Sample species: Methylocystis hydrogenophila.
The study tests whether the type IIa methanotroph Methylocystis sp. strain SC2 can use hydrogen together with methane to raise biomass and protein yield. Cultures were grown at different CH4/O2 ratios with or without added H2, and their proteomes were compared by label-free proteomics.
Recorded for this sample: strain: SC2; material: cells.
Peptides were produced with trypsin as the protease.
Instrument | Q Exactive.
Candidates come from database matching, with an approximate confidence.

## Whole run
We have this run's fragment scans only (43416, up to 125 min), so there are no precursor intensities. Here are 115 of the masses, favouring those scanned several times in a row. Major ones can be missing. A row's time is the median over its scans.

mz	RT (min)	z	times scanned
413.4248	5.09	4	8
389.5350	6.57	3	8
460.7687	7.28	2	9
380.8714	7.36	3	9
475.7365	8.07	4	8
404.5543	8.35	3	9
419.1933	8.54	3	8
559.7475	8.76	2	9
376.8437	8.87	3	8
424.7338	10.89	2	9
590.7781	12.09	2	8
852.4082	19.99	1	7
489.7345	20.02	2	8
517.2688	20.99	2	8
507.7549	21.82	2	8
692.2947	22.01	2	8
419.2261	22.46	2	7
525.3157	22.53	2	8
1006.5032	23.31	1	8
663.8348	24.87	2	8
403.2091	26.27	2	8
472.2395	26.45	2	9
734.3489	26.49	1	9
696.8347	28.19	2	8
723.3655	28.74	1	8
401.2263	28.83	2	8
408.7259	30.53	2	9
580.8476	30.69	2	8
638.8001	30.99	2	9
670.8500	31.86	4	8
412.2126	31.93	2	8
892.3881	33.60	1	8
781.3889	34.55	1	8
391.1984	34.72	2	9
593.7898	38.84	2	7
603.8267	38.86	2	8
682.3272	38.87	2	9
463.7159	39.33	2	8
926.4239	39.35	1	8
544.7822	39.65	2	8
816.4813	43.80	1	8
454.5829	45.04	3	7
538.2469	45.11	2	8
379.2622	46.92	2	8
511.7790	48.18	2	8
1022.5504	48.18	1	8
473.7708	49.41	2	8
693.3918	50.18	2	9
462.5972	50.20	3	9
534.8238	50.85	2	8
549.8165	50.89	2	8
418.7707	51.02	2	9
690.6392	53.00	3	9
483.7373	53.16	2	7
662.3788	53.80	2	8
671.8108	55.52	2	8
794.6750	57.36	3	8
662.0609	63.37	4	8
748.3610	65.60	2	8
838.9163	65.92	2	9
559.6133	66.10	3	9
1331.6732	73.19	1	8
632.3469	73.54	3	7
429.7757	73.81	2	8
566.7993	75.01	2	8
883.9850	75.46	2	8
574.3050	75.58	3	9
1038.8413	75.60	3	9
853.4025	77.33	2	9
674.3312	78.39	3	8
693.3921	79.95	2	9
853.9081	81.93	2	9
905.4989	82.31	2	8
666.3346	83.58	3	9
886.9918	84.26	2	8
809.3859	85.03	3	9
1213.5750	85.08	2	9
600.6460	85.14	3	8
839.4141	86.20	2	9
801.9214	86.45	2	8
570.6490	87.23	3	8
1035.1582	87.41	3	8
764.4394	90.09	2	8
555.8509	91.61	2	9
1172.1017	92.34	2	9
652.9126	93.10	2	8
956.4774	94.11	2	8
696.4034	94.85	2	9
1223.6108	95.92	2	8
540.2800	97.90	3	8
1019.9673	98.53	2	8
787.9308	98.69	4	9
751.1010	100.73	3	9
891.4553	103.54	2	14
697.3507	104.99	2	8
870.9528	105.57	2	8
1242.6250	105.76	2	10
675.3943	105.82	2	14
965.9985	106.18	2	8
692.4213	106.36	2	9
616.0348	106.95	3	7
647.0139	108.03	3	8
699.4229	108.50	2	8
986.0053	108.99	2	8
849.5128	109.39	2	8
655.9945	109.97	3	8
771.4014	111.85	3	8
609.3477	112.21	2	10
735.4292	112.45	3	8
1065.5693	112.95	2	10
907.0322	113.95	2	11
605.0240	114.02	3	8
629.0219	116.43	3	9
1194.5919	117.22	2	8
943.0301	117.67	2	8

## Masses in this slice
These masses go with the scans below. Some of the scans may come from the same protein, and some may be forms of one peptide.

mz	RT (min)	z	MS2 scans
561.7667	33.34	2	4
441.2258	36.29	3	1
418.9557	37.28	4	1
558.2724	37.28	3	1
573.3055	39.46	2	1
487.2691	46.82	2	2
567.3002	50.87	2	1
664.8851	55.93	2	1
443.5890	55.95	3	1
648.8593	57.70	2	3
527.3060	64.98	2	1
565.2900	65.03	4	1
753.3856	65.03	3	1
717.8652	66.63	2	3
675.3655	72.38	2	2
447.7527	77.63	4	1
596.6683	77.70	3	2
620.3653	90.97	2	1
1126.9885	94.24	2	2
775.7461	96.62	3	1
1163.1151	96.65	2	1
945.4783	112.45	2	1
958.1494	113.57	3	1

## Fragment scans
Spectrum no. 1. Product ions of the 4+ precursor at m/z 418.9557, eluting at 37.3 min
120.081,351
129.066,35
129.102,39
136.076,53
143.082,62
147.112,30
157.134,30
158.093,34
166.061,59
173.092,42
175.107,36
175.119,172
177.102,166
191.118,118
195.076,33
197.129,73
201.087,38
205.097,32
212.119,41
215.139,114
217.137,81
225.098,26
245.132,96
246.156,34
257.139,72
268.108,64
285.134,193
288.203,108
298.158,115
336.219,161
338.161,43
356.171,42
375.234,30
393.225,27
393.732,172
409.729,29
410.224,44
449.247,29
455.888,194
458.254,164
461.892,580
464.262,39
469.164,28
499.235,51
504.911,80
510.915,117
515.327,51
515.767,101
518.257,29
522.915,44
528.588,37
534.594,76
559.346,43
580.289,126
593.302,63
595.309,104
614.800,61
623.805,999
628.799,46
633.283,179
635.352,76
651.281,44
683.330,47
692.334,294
Possible peptides:
#1 AAFHSEDEDRLNLR, 0.99
From: Dihydroorotase (F7D13_10965, A0ABX6EJD7, Methylocystis rosea)
Peak labels: 175.119: y1, 288.203: y2, 515.327: y4, 336.219: y5²⁺, 393.732: y6²⁺, 458.254: y7²⁺, 515.767: y8²⁺, 580.289: y9²⁺, 623.805: y10²⁺, 692.334: y11²⁺, 461.892: y11³⁺, 510.915: y12³⁺, 534.594: y13³⁺, 143.082: b2, 158.093: y1-NH3, 449.247: y7-H2O²⁺, 614.800: y10-H2O²⁺, 683.330: y11-H2O²⁺, 225.098: int. HS, 257.139: int. FH-CO, 285.134: int. FH, 356.171: int. AFH, 469.164: int. HSED, 120.081: imm(F)

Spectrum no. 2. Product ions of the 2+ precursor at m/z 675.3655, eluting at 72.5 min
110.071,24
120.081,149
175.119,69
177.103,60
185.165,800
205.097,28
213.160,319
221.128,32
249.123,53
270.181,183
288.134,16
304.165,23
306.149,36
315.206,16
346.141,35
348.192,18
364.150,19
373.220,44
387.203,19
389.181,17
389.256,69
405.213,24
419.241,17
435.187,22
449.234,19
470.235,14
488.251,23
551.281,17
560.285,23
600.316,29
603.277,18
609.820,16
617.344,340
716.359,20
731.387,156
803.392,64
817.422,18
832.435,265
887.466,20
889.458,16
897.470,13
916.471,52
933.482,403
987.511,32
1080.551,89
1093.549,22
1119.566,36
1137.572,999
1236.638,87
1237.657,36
Possible peptides: no reliable match

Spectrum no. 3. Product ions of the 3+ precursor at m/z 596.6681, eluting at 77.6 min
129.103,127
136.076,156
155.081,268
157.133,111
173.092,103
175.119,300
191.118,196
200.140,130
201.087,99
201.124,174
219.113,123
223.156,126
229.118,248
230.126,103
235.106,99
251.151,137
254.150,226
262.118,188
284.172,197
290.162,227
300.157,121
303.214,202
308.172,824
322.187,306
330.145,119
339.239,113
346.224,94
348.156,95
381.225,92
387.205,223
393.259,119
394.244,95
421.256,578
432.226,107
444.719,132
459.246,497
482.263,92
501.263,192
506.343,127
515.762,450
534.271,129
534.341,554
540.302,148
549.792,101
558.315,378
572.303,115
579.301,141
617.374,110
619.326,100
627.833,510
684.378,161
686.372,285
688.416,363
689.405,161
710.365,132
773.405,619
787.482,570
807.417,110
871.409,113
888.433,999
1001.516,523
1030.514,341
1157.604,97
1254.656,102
Possible peptides:
#1 GLHILPGVIDSQVHFR, 0.99
From: Dihydroorotase (F7D13_10965, A0ABX6EJD7, Methylocystis rosea)
Peak labels: 175.119: y1, 322.187: y2, 459.246: y3, 230.126: y3²⁺, 558.315: y4, 686.372: y5, 773.405: y6, 387.205: y6²⁺, 888.433: y7, 444.719: y7²⁺, 1001.516: y8, 501.263: y8²⁺, 1157.604: y10, 579.301: y10²⁺, 1254.656: y11, 627.833: y11²⁺, 684.378: y12²⁺, 308.172: b3, 421.256: b4, 534.341: b5, 688.416: b7, 787.482: b8, 394.244: b8²⁺, 540.302: y4-H2O, 871.409: y7-NH3, 619.326: y11-NH3²⁺, 290.162: b3-H2O, 393.259: a4, 506.343: a5, 155.081: int. PG, 201.124: int. ID-CO, 223.156: int. LH-CO, 229.118: int. ID, 251.151: int. LH, 254.150: int. PGV, 482.263: int. PGVID

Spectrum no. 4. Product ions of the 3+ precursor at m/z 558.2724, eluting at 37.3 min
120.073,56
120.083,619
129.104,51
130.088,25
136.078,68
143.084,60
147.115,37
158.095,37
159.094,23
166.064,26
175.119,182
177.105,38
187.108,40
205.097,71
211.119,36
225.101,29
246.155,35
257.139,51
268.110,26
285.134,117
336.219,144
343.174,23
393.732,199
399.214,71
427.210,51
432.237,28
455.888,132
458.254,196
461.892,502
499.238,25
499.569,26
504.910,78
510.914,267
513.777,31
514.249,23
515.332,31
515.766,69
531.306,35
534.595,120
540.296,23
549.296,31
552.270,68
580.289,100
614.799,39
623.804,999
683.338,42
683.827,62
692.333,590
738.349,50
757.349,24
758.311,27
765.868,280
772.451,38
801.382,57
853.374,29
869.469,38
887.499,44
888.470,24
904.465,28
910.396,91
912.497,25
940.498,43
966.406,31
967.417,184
Same neutral mass as scan 1, at another charge and at about the same time. The peaks in common include scan 1's y7²⁺, y8²⁺, y9²⁺, y10²⁺, y11²⁺, y11³⁺, y12³⁺ and y13³⁺.
Possible peptides:
#1 AAFHSEDEDRLNLR, 0.99
From: Dihydroorotase (F7D13_10965, A0ABX6EJD7, Methylocystis rosea)
Peak labels: 175.119: y1, 515.332: y4, 336.219: y5²⁺, 393.732: y6²⁺, 458.254: y7²⁺, 515.766: y8²⁺, 580.289: y9²⁺, 623.804: y10²⁺, 692.333: y11²⁺, 461.892: y11³⁺, 765.868: y12²⁺, 510.914: y12³⁺, 801.382: y13²⁺, 534.595: y13³⁺, 143.084: b2, 427.210: b4, 758.311: b7, 158.095: y1-NH3, 614.799: y10-H2O²⁺, 683.827: y11-NH3²⁺, 757.349: y12-NH3²⁺, 399.214: a4, 552.270: precursor-H2O³⁺, 257.139: int. FH-CO, 285.134: int. FH, 120.083: imm(F)

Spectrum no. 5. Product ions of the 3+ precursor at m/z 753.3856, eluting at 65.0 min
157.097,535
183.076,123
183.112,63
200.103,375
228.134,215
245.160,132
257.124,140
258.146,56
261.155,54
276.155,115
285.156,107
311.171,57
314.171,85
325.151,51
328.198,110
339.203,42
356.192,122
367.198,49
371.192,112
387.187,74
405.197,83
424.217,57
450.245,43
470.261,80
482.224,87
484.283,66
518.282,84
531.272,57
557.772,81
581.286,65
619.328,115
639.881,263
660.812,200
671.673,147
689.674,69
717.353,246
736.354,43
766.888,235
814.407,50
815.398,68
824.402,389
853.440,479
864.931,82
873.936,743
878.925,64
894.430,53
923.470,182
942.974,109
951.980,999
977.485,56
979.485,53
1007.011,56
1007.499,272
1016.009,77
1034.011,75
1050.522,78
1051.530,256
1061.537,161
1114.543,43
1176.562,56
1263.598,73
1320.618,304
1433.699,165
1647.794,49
Possible peptides:
#1 GVAQGVVDVLGSDHAPHTLEEK, 0.99
From: Dihydroorotase (F7D13_10965, A0ABX6EJD7, Methylocystis rosea)
Peak labels: 276.155: y2, 405.197: y3, 518.282: y4, 619.328: y5, 853.440: y7, 1061.537: y9, 531.272: y9²⁺, 1176.562: y10, 1263.598: y11, 1320.618: y12, 660.812: y12²⁺, 1433.699: y13, 717.353: y13²⁺, 766.888: y14²⁺, 1647.794: y15, 824.402: y15²⁺, 873.936: y16²⁺, 923.470: y17²⁺, 951.980: y18²⁺, 1016.009: y19²⁺, 1051.530: y20²⁺, 157.097: b2, 228.134: b3, 356.192: b4, 258.146: y2-H2O, 387.187: y3-H2O, 815.398: y15-H2O²⁺, 864.931: y16-H2O²⁺, 942.974: y18-H2O²⁺, 1007.011: y19-H2O²⁺, 1007.499: y19-NH3²⁺, 328.198: a4, 200.103: int. AQ, 257.124: int. AQG, 285.156: int. QGV, 314.171: int. VVD, 371.192: int. GVVD

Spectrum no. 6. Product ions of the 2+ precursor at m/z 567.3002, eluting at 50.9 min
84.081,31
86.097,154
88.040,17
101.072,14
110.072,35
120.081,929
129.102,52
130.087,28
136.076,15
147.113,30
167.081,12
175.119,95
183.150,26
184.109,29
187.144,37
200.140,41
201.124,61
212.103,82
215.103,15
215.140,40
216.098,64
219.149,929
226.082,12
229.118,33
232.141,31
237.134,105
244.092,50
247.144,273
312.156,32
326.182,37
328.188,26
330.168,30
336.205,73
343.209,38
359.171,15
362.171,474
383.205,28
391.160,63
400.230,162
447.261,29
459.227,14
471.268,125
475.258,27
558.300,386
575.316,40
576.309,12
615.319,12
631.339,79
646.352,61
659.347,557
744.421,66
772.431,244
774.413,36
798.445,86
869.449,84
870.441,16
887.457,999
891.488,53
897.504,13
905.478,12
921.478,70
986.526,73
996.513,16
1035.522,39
Possible peptides:
#1 FVDLTSAGPAR, 0.99
From: Dihydroorotase (F7D13_10965, A0ABX6EJD7, Methylocystis rosea)
Peak labels: 175.119: y1, 343.209: y3, 400.230: y4, 471.268: y5, 558.300: y6, 659.347: y7, 772.431: y8, 887.457: y9, 986.526: y10, 247.144: b2, 362.171: b3, 475.258: b4, 326.182: y3-NH3, 383.205: y4-NH3, 869.449: y9-H2O, 870.441: b9-H2O, 219.149: a2, 447.261: a4, 187.144: int. LT-CO, 201.124: int. DL-CO, 215.103: int. VD, 215.140: int. LT, 216.098: int. SAG, 229.118: int. DL, 312.156: int. DLT-H2O, 328.188: int. VDL, 330.168: int. DLT, 86.097: imm(L/I), 88.040: imm(D), 120.081: imm(F)

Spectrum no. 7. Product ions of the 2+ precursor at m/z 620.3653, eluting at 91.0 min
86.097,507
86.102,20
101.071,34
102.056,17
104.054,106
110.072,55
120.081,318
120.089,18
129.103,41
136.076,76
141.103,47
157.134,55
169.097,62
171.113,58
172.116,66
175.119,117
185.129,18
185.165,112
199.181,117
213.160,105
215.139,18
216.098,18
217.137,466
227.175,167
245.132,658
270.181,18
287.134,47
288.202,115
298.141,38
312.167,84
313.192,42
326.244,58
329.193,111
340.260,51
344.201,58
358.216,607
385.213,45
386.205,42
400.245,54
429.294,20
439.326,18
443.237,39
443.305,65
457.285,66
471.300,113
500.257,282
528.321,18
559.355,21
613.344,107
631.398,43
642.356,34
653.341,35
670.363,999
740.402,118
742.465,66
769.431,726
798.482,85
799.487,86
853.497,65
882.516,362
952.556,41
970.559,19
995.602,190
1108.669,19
Possible peptides:
#1 MLLLVGLGNPGR, 0.99
From: Peptidyl-tRNA hydrolase (pth, A0ABX6EJV7, Methylocystis rosea)
Peak labels: 175.119: y1, 329.193: y3, 443.237: y4, 500.257: y5, 613.344: y6, 670.363: y7, 769.431: y8, 882.516: y9, 995.602: y10, 245.132: b2, 358.216: b3, 471.300: b4, 312.167: y3-NH3, 653.341: y7-NH3, 217.137: a2, 443.305: a4, 171.113: int. GL, 185.165: int. LV-CO, 199.181: int. LL-CO, 213.160: int. LV, 227.175: int. LL, 270.181: int. LVG, 326.244: int. LLV, 340.260: int. LLL, 439.326: int. LLLV, 86.097: imm(L/I), 104.054: imm(M)

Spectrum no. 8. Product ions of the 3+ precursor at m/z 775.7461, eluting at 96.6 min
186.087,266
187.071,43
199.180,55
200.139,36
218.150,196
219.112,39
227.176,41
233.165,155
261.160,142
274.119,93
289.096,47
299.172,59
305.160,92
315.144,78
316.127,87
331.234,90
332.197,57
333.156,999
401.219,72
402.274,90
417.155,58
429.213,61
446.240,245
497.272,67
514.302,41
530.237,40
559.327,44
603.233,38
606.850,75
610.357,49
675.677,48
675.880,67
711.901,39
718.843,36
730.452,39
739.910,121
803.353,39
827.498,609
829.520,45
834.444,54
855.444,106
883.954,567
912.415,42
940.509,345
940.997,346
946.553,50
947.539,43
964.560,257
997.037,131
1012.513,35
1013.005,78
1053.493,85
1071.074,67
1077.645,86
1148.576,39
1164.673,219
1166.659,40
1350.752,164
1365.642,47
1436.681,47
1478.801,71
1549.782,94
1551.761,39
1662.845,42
Possible peptides:
#1 NAFLLGC[+57.0215]AGAWSLHPSQIAIAK, 0.99
From: CoA ester lyase (F7D13_08885, A0ABX6EJL8, Methylocystis rosea)
Peak labels: 218.150: y2, 331.234: y3, 402.274: y4, 730.452: y7, 827.498: y8, 964.560: y9, 1077.645: y10, 1164.673: y11, 1350.752: y12, 675.880: y12²⁺, 1478.801: y14, 739.910: y14²⁺, 855.444: y16²⁺, 883.954: y17²⁺, 997.037: y19²⁺, 186.087: b2, 333.156: b3, 446.240: b4, 559.327: b5, 200.139: y2-H2O, 946.553: y9-H2O, 947.539: y9-NH3, 315.144: b3-H2O, 316.127: b3-NH3, 429.213: b4-NH3, 305.160: a3, 199.180: int. LL-CO, 219.112: int. AF, 227.176: int. LL, 233.165: int. FL-CO, 261.160: int. FL, 274.119: int. WS, 289.096: int. GC[+57.0215]A, 332.197: int. AFL, 497.272: int. PSQIA, 610.357: int. PSQIAI

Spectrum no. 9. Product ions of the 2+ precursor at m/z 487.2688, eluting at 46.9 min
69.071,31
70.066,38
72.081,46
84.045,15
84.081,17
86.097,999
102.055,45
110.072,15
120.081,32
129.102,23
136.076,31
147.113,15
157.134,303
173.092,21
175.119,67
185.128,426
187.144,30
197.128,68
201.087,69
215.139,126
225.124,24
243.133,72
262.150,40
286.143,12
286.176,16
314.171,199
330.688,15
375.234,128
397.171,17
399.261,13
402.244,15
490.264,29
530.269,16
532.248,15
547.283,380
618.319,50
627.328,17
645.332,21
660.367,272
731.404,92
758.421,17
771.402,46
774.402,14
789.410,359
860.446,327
Possible peptides:
#1 IAEIGDLSR, 0.99
From: Dihydroorotase (F7D13_10965, A0ABX6EJD7, Methylocystis rosea)
Peak labels: 175.119: y1, 262.150: y2, 375.234: y3, 490.264: y4, 547.283: y5, 660.367: y6, 330.688: y6²⁺, 789.410: y7, 860.446: y8, 185.128: b2, 314.171: b3, 771.402: y7-H2O, 157.134: a2, 286.176: a3, 173.092: int. AE-CO, 201.087: int. AE, 215.139: int. EI-CO, 225.124: int. EI-H2O, 243.133: int. EI, 84.045: imm(E-H2O), 86.097: imm(L/I), 102.055: imm(E)

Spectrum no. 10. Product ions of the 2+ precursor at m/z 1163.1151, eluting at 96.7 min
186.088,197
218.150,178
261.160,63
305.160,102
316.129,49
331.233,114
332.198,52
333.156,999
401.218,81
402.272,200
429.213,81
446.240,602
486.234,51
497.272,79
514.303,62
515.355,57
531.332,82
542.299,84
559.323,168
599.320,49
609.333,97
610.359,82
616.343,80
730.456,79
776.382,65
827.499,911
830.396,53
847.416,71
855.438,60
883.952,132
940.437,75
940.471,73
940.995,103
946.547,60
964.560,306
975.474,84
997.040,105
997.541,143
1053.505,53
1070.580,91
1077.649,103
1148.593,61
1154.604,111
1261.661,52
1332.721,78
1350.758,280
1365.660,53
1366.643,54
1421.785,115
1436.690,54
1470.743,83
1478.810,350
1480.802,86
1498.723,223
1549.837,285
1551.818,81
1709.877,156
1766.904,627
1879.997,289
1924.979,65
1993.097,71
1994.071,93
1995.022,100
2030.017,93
The same neutral mass as scan 8, in a different charge state and at about the same time. Recurring here: that scan's y8, y9, y10, y12, y14, y16²⁺, y17²⁺ and y19²⁺.
Possible peptides:
#1 NAFLLGC[+57.0215]AGAWSLHPSQIAIAK, 0.99
From: CoA ester lyase (F7D13_08885, A0ABX6EJL8, Methylocystis rosea)
Peak labels: 218.150: y2, 331.233: y3, 402.272: y4, 515.355: y5, 730.456: y7, 827.499: y8, 964.560: y9, 1077.649: y10, 1350.758: y12, 1421.785: y13, 1478.810: y14, 1549.837: y15, 1709.877: y16, 855.438: y16²⁺, 1766.904: y17, 883.952: y17²⁺, 1879.997: y18, 1993.097: y19, 997.040: y19²⁺, 1070.580: y20²⁺, 186.088: b2, 333.156: b3, 446.240: b4, 559.323: b5, 616.343: b6, 776.382: b7, 847.416: b8, 975.474: b10, 1498.723: b14, 1995.022: b19, 946.547: y9-H2O, 316.129: b3-NH3, 429.213: b4-NH3, 542.299: b5-NH3, 599.320: b6-NH3, 830.396: b8-NH3, 305.160: a3, 531.332: a5, 1154.604: precursor-NH3²⁺, 261.160: int. FL, 332.198: int. AFL, 497.272: int. PSQIA, 610.359: int. PSQIAI, 997.541: y19²⁺ iso1

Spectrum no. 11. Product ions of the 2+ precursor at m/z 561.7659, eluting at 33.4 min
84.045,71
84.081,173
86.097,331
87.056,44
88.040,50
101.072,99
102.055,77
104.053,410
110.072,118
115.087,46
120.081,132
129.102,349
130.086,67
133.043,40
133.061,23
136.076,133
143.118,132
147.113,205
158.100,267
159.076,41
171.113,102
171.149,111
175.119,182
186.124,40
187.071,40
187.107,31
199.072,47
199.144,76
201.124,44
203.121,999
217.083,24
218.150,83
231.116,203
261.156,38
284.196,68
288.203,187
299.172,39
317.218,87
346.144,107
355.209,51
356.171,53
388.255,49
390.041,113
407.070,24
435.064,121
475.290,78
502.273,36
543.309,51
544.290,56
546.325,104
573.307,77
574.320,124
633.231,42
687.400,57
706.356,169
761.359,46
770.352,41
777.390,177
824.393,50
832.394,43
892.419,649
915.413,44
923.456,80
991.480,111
Possible peptides:
#1 MVDAC[+57.0215]ASAGIK, 0.99
From: CoA ester lyase (F7D13_08885, A0ABX6EJL8, Methylocystis rosea)
Peak labels: 147.113: y1, 317.218: y3, 388.255: y4, 475.290: y5, 546.325: y6, 706.356: y7, 777.390: y8, 892.419: y9, 991.480: y10, 231.116: b2, 346.144: b3, 129.102: y1-H2O, 130.086: y1-NH3, 203.121: a2, 143.118: int. GI-CO, 159.076: int. AS, 171.113: int. GI, 187.071: int. DA, 84.081: imm(K-NH3), 86.097: imm(L/I), 88.040: imm(D), 104.053: imm(M), 133.043: imm(C(cam))

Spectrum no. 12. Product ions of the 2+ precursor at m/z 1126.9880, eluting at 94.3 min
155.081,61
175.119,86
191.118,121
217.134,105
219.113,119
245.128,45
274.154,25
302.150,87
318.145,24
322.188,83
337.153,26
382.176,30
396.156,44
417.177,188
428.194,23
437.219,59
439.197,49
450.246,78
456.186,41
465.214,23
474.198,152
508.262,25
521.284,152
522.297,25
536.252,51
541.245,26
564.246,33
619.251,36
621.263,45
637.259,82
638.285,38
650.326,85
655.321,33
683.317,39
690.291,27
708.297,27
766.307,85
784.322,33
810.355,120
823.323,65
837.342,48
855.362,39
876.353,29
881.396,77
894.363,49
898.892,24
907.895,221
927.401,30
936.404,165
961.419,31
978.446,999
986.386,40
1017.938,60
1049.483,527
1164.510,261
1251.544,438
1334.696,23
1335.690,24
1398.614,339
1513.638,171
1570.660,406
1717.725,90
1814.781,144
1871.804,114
Possible peptides:
#1 AFYGPFGDFSDAPAC[+57.0215]EAQFR, 0.99
From: CoA ester lyase (F7D13_08885, A0ABX6EJL8, Methylocystis rosea)
Peak labels: 175.119: y1, 322.188: y2, 450.246: y3, 521.284: y4, 650.326: y5, 810.355: y6, 881.396: y7, 978.446: y8, 1049.483: y9, 1164.510: y10, 1251.544: y11, 1398.614: y12, 1513.638: y13, 1570.660: y14, 1717.725: y15, 1814.781: y16, 907.895: y16²⁺, 1871.804: y17, 936.404: y17²⁺, 1017.938: y18²⁺, 219.113: b2, 382.176: b3, 439.197: b4, 536.252: b5, 683.317: b6, 855.362: b8, 961.419: y8-NH3, 898.892: y16-H2O²⁺, 927.401: y17-H2O²⁺, 191.118: a2, 655.321: a6, 155.081: int. GP, 217.134: int. PF-CO, 245.128: int. PF, 302.150: int. GPF, 318.145: int. YGP, 417.177: int. PFGD, 465.214: int. FYGP, 564.246: int. PFGDF

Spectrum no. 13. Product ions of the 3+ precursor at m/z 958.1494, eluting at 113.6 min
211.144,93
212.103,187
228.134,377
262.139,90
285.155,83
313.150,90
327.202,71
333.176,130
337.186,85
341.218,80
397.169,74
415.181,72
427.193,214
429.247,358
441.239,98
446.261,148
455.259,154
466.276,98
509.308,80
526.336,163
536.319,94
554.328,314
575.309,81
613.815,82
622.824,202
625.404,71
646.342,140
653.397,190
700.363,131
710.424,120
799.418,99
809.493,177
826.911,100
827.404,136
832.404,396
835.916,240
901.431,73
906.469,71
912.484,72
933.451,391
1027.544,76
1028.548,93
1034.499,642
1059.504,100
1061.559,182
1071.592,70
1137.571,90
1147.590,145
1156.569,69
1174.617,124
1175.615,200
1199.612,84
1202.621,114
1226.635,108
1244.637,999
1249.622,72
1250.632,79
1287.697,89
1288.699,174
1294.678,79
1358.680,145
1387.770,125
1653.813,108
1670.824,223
Possible peptides:
#1 GAVLGGVVGVFDMPNTNPLTTGEAELADK, 0.99
From: Dihydroorotase (F7D13_10965, A0ABX6EJD7, Methylocystis rosea)
Peak labels: 262.139: y2, 333.176: y3, 446.261: y4, 575.309: y5, 646.342: y6, 832.404: y8, 933.451: y9, 1034.499: y10, 1147.590: y11, 1244.637: y12, 622.824: y12²⁺, 1358.680: y13, 1670.824: y16, 835.916: y16²⁺, 901.431: y17²⁺, 228.134: b3, 341.218: b4, 455.259: b6, 554.328: b7, 653.397: b8, 710.424: b9, 809.493: b10, 1071.592: b12, 1202.621: b13, 1226.635: y12-H2O, 613.815: y12-H2O²⁺, 1653.813: y16-NH3, 826.911: y16-H2O²⁺, 827.404: y16-NH3²⁺, 536.319: b7-H2O, 526.336: a7, 625.404: a8, 211.144: int. PL, 212.103: int. PN, 313.150: int. PNT, 327.202: int. VLGG, 427.193: int. PNTN
Looks chimeric with: ELGDIVLFDIVDGVPQGK (2+), giving 415.181: b4, 429.247: y4, 700.363: y7, 1027.544: y10, 1174.617: y11, 1287.697: y12

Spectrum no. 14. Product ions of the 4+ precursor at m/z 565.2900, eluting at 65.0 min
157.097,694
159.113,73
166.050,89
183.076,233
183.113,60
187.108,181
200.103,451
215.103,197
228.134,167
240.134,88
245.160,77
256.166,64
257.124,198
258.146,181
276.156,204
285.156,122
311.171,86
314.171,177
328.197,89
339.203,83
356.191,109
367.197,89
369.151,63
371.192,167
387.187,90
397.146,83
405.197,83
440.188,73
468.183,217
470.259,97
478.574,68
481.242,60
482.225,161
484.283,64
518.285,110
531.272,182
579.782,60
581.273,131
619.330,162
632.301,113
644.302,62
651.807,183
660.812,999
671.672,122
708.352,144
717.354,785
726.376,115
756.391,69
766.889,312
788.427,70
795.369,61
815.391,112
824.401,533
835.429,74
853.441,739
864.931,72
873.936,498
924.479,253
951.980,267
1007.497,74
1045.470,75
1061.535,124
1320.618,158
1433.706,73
The same neutral mass as scan 5, at another charge and at about the same time. The peaks in common include scan 5's y12, y12²⁺, y13, y13²⁺, y14²⁺, y15²⁺, y16²⁺ and y18²⁺.
Possible peptides:
#1 GVAQGVVDVLGSDHAPHTLEEK, 0.99
From: Dihydroorotase (F7D13_10965, A0ABX6EJD7, Methylocystis rosea)
Peak labels: 276.156: y2, 405.197: y3, 518.285: y4, 619.330: y5, 756.391: y6, 853.441: y7, 924.479: y8, 1061.535: y9, 531.272: y9²⁺, 632.301: y11²⁺, 1320.618: y12, 660.812: y12²⁺, 1433.706: y13, 717.354: y13²⁺, 478.574: y13³⁺, 766.889: y14²⁺, 824.401: y15²⁺, 873.936: y16²⁺, 951.980: y18²⁺, 157.097: b2, 228.134: b3, 356.191: b4, 726.376: b8, 258.146: y2-H2O, 387.187: y3-H2O, 835.429: y7-H2O, 579.782: y10-H2O²⁺, 651.807: y12-H2O²⁺, 708.352: y13-H2O²⁺, 815.391: y15-H2O²⁺, 864.931: y16-H2O²⁺, 1007.497: y19-NH3²⁺, 328.197: a4, 187.108: int. VD-CO, 200.103: int. AQ, 215.103: int. VD, 256.166: int. GVV, 257.124: int. AQG, 285.156: int. QGV, 314.171: int. VVD, 371.192: int. GVVD, 397.146: int. GSDH, 481.242: int. HTLE

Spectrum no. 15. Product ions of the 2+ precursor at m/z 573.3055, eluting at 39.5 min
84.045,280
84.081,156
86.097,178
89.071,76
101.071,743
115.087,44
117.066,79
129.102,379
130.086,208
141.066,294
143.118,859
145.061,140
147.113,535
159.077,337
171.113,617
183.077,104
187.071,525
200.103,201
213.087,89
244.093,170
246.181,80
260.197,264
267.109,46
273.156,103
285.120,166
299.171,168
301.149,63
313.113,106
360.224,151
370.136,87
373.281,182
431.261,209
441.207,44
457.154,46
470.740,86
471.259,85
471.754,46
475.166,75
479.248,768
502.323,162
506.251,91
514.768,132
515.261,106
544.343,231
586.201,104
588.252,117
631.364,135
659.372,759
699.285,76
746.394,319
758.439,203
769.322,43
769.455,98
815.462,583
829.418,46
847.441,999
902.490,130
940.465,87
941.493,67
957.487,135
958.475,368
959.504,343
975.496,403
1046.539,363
Possible peptides:
#1 VAQTDEELLK, 0.99
From: a variant or close relative of Glutathione S-transferase family protein (EHO51_03960, A0A3G8M3S2, Methylocystis rosea)
Peak labels: 147.113: y1, 260.197: y2, 373.281: y3, 502.323: y4, 631.364: y5, 746.394: y6, 847.441: y7, 975.496: y8, 1046.539: y9, 171.113: b2, 299.171: b3, 129.102: y1-H2O, 130.086: y1-NH3, 957.487: y8-H2O, 958.475: y8-NH3, 479.248: y8-H2O²⁺, 514.768: y9-H2O²⁺, 515.261: y9-NH3²⁺, 143.118: a2, 200.103: int. AQ, 301.149: int. AQT, 475.166: int. TDEE, 84.045: imm(E-H2O), 84.081: imm(K-NH3), 86.097: imm(L/I), 101.071: imm(Q)
Looks chimeric with: ADGSGVDLANVK (2+), giving 187.071: b2, 244.093: b3, 246.181: y2, 360.224: y3, 431.261: y4, 544.343: y5, 659.372: y6, 758.439: y7, 815.462: y8, 902.490: y9

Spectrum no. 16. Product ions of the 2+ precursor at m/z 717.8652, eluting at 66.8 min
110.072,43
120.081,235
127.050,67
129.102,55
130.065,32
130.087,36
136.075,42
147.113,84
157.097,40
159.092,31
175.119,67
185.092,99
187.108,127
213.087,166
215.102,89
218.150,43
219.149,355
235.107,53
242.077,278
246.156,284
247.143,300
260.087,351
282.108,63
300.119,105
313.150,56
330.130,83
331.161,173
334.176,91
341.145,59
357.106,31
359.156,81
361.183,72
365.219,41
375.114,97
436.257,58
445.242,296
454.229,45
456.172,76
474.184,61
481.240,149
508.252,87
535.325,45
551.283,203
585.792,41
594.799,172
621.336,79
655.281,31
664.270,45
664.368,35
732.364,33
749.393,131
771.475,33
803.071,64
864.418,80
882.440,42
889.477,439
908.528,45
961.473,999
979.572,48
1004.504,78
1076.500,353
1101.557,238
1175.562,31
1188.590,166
Possible peptides:
#1 VFSPDPQEVAFAK, 0.99
From: CoA ester lyase (F7D13_08885, A0ABX6EJL8, Methylocystis rosea)
Peak labels: 147.113: y1, 218.150: y2, 365.219: y3, 436.257: y4, 535.325: y5, 664.368: y6, 889.477: y8, 445.242: y8²⁺, 1004.504: y9, 1101.557: y10, 551.283: y10²⁺, 1188.590: y11, 594.799: y11²⁺, 247.143: b2, 334.176: b3, 129.102: y1-H2O, 130.087: y1-NH3, 585.792: y11-H2O²⁺, 219.149: a2, 282.108: int. SPD-H2O, 300.119: int. SPD, 341.145: int. DPQ, 454.229: int. PQEV, 120.081: imm(F)

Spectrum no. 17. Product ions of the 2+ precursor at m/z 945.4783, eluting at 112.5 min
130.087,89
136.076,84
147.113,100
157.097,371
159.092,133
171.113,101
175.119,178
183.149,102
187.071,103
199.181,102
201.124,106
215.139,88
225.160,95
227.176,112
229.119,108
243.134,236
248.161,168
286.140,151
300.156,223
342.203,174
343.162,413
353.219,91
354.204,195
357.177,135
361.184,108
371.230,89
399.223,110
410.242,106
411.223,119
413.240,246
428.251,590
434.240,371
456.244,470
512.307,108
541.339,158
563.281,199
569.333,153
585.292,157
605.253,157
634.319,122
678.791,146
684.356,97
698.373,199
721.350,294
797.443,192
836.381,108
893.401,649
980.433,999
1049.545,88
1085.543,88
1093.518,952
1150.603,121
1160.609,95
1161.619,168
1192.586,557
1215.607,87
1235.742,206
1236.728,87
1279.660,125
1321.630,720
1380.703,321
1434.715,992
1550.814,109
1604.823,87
Possible peptides:
#1 GVEGIIEVLSGDSAEWTK, 0.99
From: TPM domain-containing protein (F7D13_13380, A0ABX6ENE2, Methylocystis rosea)
Peak labels: 147.113: y1, 248.161: y2, 434.240: y3, 563.281: y4, 634.319: y5, 721.350: y6, 836.381: y7, 893.401: y8, 980.433: y9, 1093.518: y10, 1192.586: y11, 1321.630: y12, 1434.715: y13, 1604.823: y15, 157.097: b2, 286.140: b3, 343.162: b4, 456.244: b5, 569.333: b6, 698.373: b7, 797.443: b8, 130.087: y1-NH3, 428.251: a5, 541.339: a6, 171.113: int. GI, 187.071: int. EG, 199.181: int. II-CO, 201.124: int. LS, 215.139: int. IE-CO, 227.176: int. II, 229.119: int. VE, 243.134: int. IE, 300.156: int. EGI, 342.203: int. IEV, 399.223: int. VEGI, 413.240: int. EGII, 159.092: imm(W)

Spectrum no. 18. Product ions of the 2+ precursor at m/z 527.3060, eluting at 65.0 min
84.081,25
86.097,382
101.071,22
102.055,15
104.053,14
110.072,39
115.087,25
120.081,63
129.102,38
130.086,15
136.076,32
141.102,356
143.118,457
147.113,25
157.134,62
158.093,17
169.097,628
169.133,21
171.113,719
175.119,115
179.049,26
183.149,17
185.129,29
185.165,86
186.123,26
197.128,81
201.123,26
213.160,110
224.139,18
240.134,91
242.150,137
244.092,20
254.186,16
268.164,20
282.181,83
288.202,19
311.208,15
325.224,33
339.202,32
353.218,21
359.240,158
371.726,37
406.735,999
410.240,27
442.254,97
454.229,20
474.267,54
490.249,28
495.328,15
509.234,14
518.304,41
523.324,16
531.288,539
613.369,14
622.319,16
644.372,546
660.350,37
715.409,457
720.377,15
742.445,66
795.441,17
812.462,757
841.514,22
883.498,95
Possible peptides:
#1 GLAPAIGDALR, 0.99
From: Glutathione S-transferase family protein (EHO51_03960, A0A3G8M3S2, Methylocystis rosea)
Peak labels: 175.119: y1, 288.202: y2, 359.240: y3, 474.267: y4, 531.288: y5, 644.372: y6, 715.409: y7, 812.462: y8, 406.735: y8²⁺, 883.498: y9, 442.254: y9²⁺, 171.113: b2, 242.150: b3, 339.202: b4, 410.240: b5, 523.324: b6, 158.093: y1-NH3, 795.441: y8-NH3, 224.139: b3-H2O, 143.118: a2, 311.208: a4, 495.328: a6, 518.304: precursor-H2O²⁺, 141.102: int. AP-CO, 157.134: int. LA-CO, 169.097: int. AP, 185.129: int. LA, 240.134: int. APA, 244.092: int. GDA, 282.181: int. LAP, 353.218: int. LAPA, 454.229: int. PAIGD, 86.097: imm(L/I)

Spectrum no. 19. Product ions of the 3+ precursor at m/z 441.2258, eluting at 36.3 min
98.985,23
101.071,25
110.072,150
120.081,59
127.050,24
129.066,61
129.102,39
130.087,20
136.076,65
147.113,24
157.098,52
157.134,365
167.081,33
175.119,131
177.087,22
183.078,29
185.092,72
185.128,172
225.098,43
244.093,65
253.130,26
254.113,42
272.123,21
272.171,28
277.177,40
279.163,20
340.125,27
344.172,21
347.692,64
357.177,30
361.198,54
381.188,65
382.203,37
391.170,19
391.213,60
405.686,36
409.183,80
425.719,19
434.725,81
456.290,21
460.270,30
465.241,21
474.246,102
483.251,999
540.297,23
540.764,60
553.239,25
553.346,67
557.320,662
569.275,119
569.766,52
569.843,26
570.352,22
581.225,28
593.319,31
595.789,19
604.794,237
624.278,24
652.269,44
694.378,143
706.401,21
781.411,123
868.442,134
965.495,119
Possible peptides:
#1 IAGDPSSHPVWR, 0.99
From: Dihydroorotase (F7D13_10965, A0ABX6EJD7, Methylocystis rosea)
Peak labels: 175.119: y1, 361.198: y2, 460.270: y3, 557.320: y4, 279.163: y4²⁺, 694.378: y5, 347.692: y5²⁺, 781.411: y6, 391.213: y6²⁺, 868.442: y7, 434.725: y7²⁺, 965.495: y8, 483.251: y8²⁺, 540.764: y9²⁺, 569.275: y10²⁺, 604.794: y11²⁺, 185.128: b2, 357.177: b4, 344.172: y2-NH3, 540.297: y4-NH3, 382.203: y6-H2O²⁺, 425.719: y7-H2O²⁺, 474.246: y8-H2O²⁺, 595.789: y11-H2O²⁺, 157.134: a2, 101.071: int. AG-CO, 129.066: int. AG, 157.098: int. PS-CO, 167.081: int. PS-H2O, 185.092: int. PS, 225.098: int. SH, 244.093: int. AGD, 254.113: int. PSS-H2O, 272.123: int. PSS, 409.183: int. PSSH, 110.072: imm(H)

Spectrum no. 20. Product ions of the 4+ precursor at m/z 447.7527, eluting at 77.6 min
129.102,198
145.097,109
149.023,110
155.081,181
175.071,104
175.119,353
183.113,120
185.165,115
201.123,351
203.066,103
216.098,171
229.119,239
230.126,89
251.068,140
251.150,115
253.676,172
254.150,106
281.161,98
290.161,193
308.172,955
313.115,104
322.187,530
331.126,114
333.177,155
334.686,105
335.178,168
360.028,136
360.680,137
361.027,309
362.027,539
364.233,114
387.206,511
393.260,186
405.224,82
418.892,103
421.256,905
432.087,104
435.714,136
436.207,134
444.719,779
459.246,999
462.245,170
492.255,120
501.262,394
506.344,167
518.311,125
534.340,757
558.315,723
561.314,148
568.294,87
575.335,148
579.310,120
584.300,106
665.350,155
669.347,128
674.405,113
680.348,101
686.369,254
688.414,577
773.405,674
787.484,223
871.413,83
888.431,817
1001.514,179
The same neutral mass as scan 3, at another charge and at about the same time. Shared peaks include that scan's y5, y6, y6²⁺, y7, y7²⁺, y8, y8²⁺ and y10²⁺.
Possible peptides:
#1 GLHILPGVIDSQVHFR, 0.99
From: Dihydroorotase (F7D13_10965, A0ABX6EJD7, Methylocystis rosea)
Peak labels: 175.119: y1, 322.187: y2, 459.246: y3, 230.126: y3²⁺, 558.315: y4, 686.369: y5, 773.405: y6, 387.206: y6²⁺, 888.431: y7, 444.719: y7²⁺, 1001.514: y8, 501.262: y8²⁺, 579.310: y10²⁺, 418.892: y11³⁺, 405.224: y14⁴⁺, 308.172: b3, 421.256: b4, 534.340: b5, 688.414: b7, 787.484: b8, 669.347: y5-NH3, 335.178: y5-NH3²⁺, 871.413: y7-NH3, 435.714: y7-H2O²⁺, 436.207: y7-NH3²⁺, 492.255: y8-H2O²⁺, 290.161: b3-H2O, 393.260: a4, 506.344: a5, 155.081: int. PG, 175.071: int. DS-CO, 201.123: int. ID-CO, 203.066: int. DS, 216.098: int. SQ, 229.119: int. ID, 251.150: int. LH, 254.150: int. PGV, 313.115: int. DSQ-H2O, 331.126: int. DSQ, 364.233: int. LHI

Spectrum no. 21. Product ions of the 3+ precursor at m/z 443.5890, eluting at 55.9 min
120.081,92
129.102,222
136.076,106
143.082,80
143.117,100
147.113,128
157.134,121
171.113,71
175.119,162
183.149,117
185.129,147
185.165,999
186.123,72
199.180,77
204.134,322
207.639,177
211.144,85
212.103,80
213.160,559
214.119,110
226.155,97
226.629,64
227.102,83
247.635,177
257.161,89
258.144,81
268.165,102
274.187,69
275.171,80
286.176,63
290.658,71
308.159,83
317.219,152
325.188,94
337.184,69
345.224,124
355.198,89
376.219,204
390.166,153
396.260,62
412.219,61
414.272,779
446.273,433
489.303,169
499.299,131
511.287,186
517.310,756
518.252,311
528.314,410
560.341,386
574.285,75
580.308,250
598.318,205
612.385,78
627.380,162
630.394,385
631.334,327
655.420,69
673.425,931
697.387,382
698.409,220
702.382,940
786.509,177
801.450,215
Possible peptides:
#1 KPEYLAVNPLGK, 0.99
From: Glutathione S-transferase family protein (EHO51_03960, A0A3G8M3S2, Methylocystis rosea)
Peak labels: 147.113: y1, 204.134: y2, 317.219: y3, 414.272: y4, 207.639: y4²⁺, 528.314: y5, 627.380: y6, 226.155: b2, 355.198: b3, 702.382: b6, 801.450: b7, 129.102: y1-H2O, 186.123: y2-H2O, 396.260: y4-H2O, 511.287: y5-NH3, 337.184: b3-H2O, 268.165: int. PLG, 325.188: int. NPL, 390.166: int. PEY, 574.285: int. PEYLA, 136.076: imm(Y)
Looks chimeric with: VLLALTQK (2+), giving 213.160: b2, 275.171: y2, 376.219: y3, 489.303: y4, 560.341: y5, 673.425: y6, 786.509: y7

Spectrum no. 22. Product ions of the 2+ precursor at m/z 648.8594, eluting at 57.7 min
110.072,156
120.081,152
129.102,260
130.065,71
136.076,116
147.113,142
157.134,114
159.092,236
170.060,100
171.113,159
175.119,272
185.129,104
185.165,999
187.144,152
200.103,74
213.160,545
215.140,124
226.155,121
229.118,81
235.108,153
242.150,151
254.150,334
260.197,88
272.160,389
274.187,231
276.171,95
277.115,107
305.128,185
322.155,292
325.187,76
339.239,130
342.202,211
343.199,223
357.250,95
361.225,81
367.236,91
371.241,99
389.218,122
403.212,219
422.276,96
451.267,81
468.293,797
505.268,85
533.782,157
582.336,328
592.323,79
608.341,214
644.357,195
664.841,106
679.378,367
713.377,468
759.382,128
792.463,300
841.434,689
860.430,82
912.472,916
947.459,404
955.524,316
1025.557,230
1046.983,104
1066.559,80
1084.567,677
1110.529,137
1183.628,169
Possible peptides:
#1 IGTLAQMNPPVR, 0.99
From: Dihydroorotase (F7D13_10965, A0ABX6EJD7, Methylocystis rosea)
Peak labels: 175.119: y1, 274.187: y2, 371.241: y3, 468.293: y4, 582.336: y5, 713.377: y6, 841.434: y7, 912.472: y8, 1025.557: y9, 1183.628: y11, 592.323: y11²⁺, 171.113: b2, 272.160: b3, 451.267: y4-NH3, 254.150: b3-H2O, 367.236: b4-H2O, 343.199: int. GTLA

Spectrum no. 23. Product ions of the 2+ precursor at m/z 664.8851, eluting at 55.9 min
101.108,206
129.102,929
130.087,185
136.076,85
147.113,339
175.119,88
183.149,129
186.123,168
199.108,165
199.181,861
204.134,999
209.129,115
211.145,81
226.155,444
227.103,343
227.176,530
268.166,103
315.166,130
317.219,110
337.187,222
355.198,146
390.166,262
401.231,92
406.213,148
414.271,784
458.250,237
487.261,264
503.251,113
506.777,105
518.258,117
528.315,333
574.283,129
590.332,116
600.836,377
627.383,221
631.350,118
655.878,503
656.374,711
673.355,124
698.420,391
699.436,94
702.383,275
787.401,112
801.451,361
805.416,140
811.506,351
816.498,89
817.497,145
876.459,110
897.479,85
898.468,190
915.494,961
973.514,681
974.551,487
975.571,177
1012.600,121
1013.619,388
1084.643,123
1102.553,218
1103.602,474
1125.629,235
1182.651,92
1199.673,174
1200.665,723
The same neutral mass as scan 21, at another charge and at about the same time. Recurring here: scan 21's b6, b7, y1, y2, y3, y4, y5 and y6.
Possible peptides:
#1 KPEYLAVNPLGK, 0.90
From: Glutathione S-transferase family protein (EHO51_03960, A0A3G8M3S2, Methylocystis rosea)
Peak labels: 147.113: y1, 204.134: y2, 317.219: y3, 414.271: y4, 528.315: y5, 627.383: y6, 698.420: y7, 811.506: y8, 1103.602: y10, 1200.665: y11, 600.836: y11²⁺, 226.155: b2, 355.198: b3, 518.258: b4, 631.350: b5, 702.383: b6, 801.451: b7, 401.231: b7²⁺, 915.494: b8, 458.250: b8²⁺, 506.777: b9²⁺, 1125.629: b10, 1182.651: b11, 129.102: y1-H2O, 130.087: y1-NH3, 186.123: y2-H2O, 209.129: b2-NH3, 337.187: b3-H2O, 897.479: b8-H2O, 898.468: b8-NH3, 101.108: a1, 655.878: precursor-H2O²⁺, 656.374: precursor-NH3²⁺, 183.149: int. PL-CO, 199.108: int. PE-CO, 211.145: int. PL, 227.103: int. PE, 268.166: int. PLG, 390.166: int. PEY, 503.251: int. PEYL, 574.283: int. PEYLA, 673.355: int. PEYLAV, 136.076: imm(Y)
Looks chimeric with: LIEPASQALMQK (2+), giving 227.176: b2, 406.213: y3, 590.332: y5, 876.459: y8, 973.514: y9, 1102.553: y10

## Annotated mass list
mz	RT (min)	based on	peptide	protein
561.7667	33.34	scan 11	MVDAC[+57.0215]ASAGIK	CoA ester lyase (A0ABX6EJL8)
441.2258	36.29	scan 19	IAGDPSSHPVWR	Dihydroorotase (A0ABX6EJD7)
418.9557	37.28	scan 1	AAFHSEDEDRLNLR	Dihydroorotase (A0ABX6EJD7)
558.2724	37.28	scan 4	AAFHSEDEDRLNLR	Dihydroorotase (A0ABX6EJD7)
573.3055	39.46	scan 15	VAQTDEELLK	a variant or close relative of Glutathione S-transferase family protein (A0A3G8M3S2)
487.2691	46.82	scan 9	IAEIGDLSR	Dihydroorotase (A0ABX6EJD7)
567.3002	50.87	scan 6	FVDLTSAGPAR	Dihydroorotase (A0ABX6EJD7)
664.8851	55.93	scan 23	KPEYLAVNPLGK	Glutathione S-transferase family protein (A0A3G8M3S2)
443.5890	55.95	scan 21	KPEYLAVNPLGK	Glutathione S-transferase family protein (A0A3G8M3S2)
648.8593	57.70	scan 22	IGTLAQMNPPVR	Dihydroorotase (A0ABX6EJD7)
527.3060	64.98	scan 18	GLAPAIGDALR	Glutathione S-transferase family protein (A0A3G8M3S2)
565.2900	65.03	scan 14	GVAQGVVDVLGSDHAPHTLEEK	Dihydroorotase (A0ABX6EJD7)
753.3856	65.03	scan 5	GVAQGVVDVLGSDHAPHTLEEK	Dihydroorotase (A0ABX6EJD7)
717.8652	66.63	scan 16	VFSPDPQEVAFAK	CoA ester lyase (A0ABX6EJL8)
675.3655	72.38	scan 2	no label	-
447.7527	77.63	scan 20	GLHILPGVIDSQVHFR	Dihydroorotase (A0ABX6EJD7)
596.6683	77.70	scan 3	GLHILPGVIDSQVHFR	Dihydroorotase (A0ABX6EJD7)
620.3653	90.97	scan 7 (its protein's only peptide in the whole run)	MLLLVGLGNPGR	pth (rests on one peptide)
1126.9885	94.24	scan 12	AFYGPFGDFSDAPAC[+57.0215]EAQFR	CoA ester lyase (A0ABX6EJL8)
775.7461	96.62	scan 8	NAFLLGC[+57.0215]AGAWSLHPSQIAIAK	CoA ester lyase (A0ABX6EJL8)
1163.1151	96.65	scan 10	NAFLLGC[+57.0215]AGAWSLHPSQIAIAK	CoA ester lyase (A0ABX6EJL8)
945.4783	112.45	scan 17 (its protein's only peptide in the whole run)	GVEGIIEVLSGDSAEWTK	TPM domain-containing protein (A0ABX6ENE2) (rests on one peptide)
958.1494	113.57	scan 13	GAVLGGVVGVFDMPNTNPLTTGEAELADK	Dihydroorotase (A0ABX6EJD7)

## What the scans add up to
- Scans 1, 3, 4, 5, 6, 9, 13, 14, 19, 20 and 22: 8 peptides of Dihydroorotase (F7D13_10965, A0ABX6EJD7, Methylocystis rosea). These scans cover residues 32-40, 51-66, 82-110, 178-191, 196-207, 270-281, 292-313 and 348-358 of its 441 residues.
- Scans 8, 10, 11, 12 and 16: 4 peptides of CoA ester lyase (F7D13_08885, A0ABX6EJL8, Methylocystis rosea). These scans cover residues 230-282 and 284-296 of its 347 residues.
- Scans 15, 18, 21 and 23: 3 peptides of Glutathione S-transferase family protein (EHO51_03960, A0A3G8M3S2, Methylocystis rosea) or of its close relatives.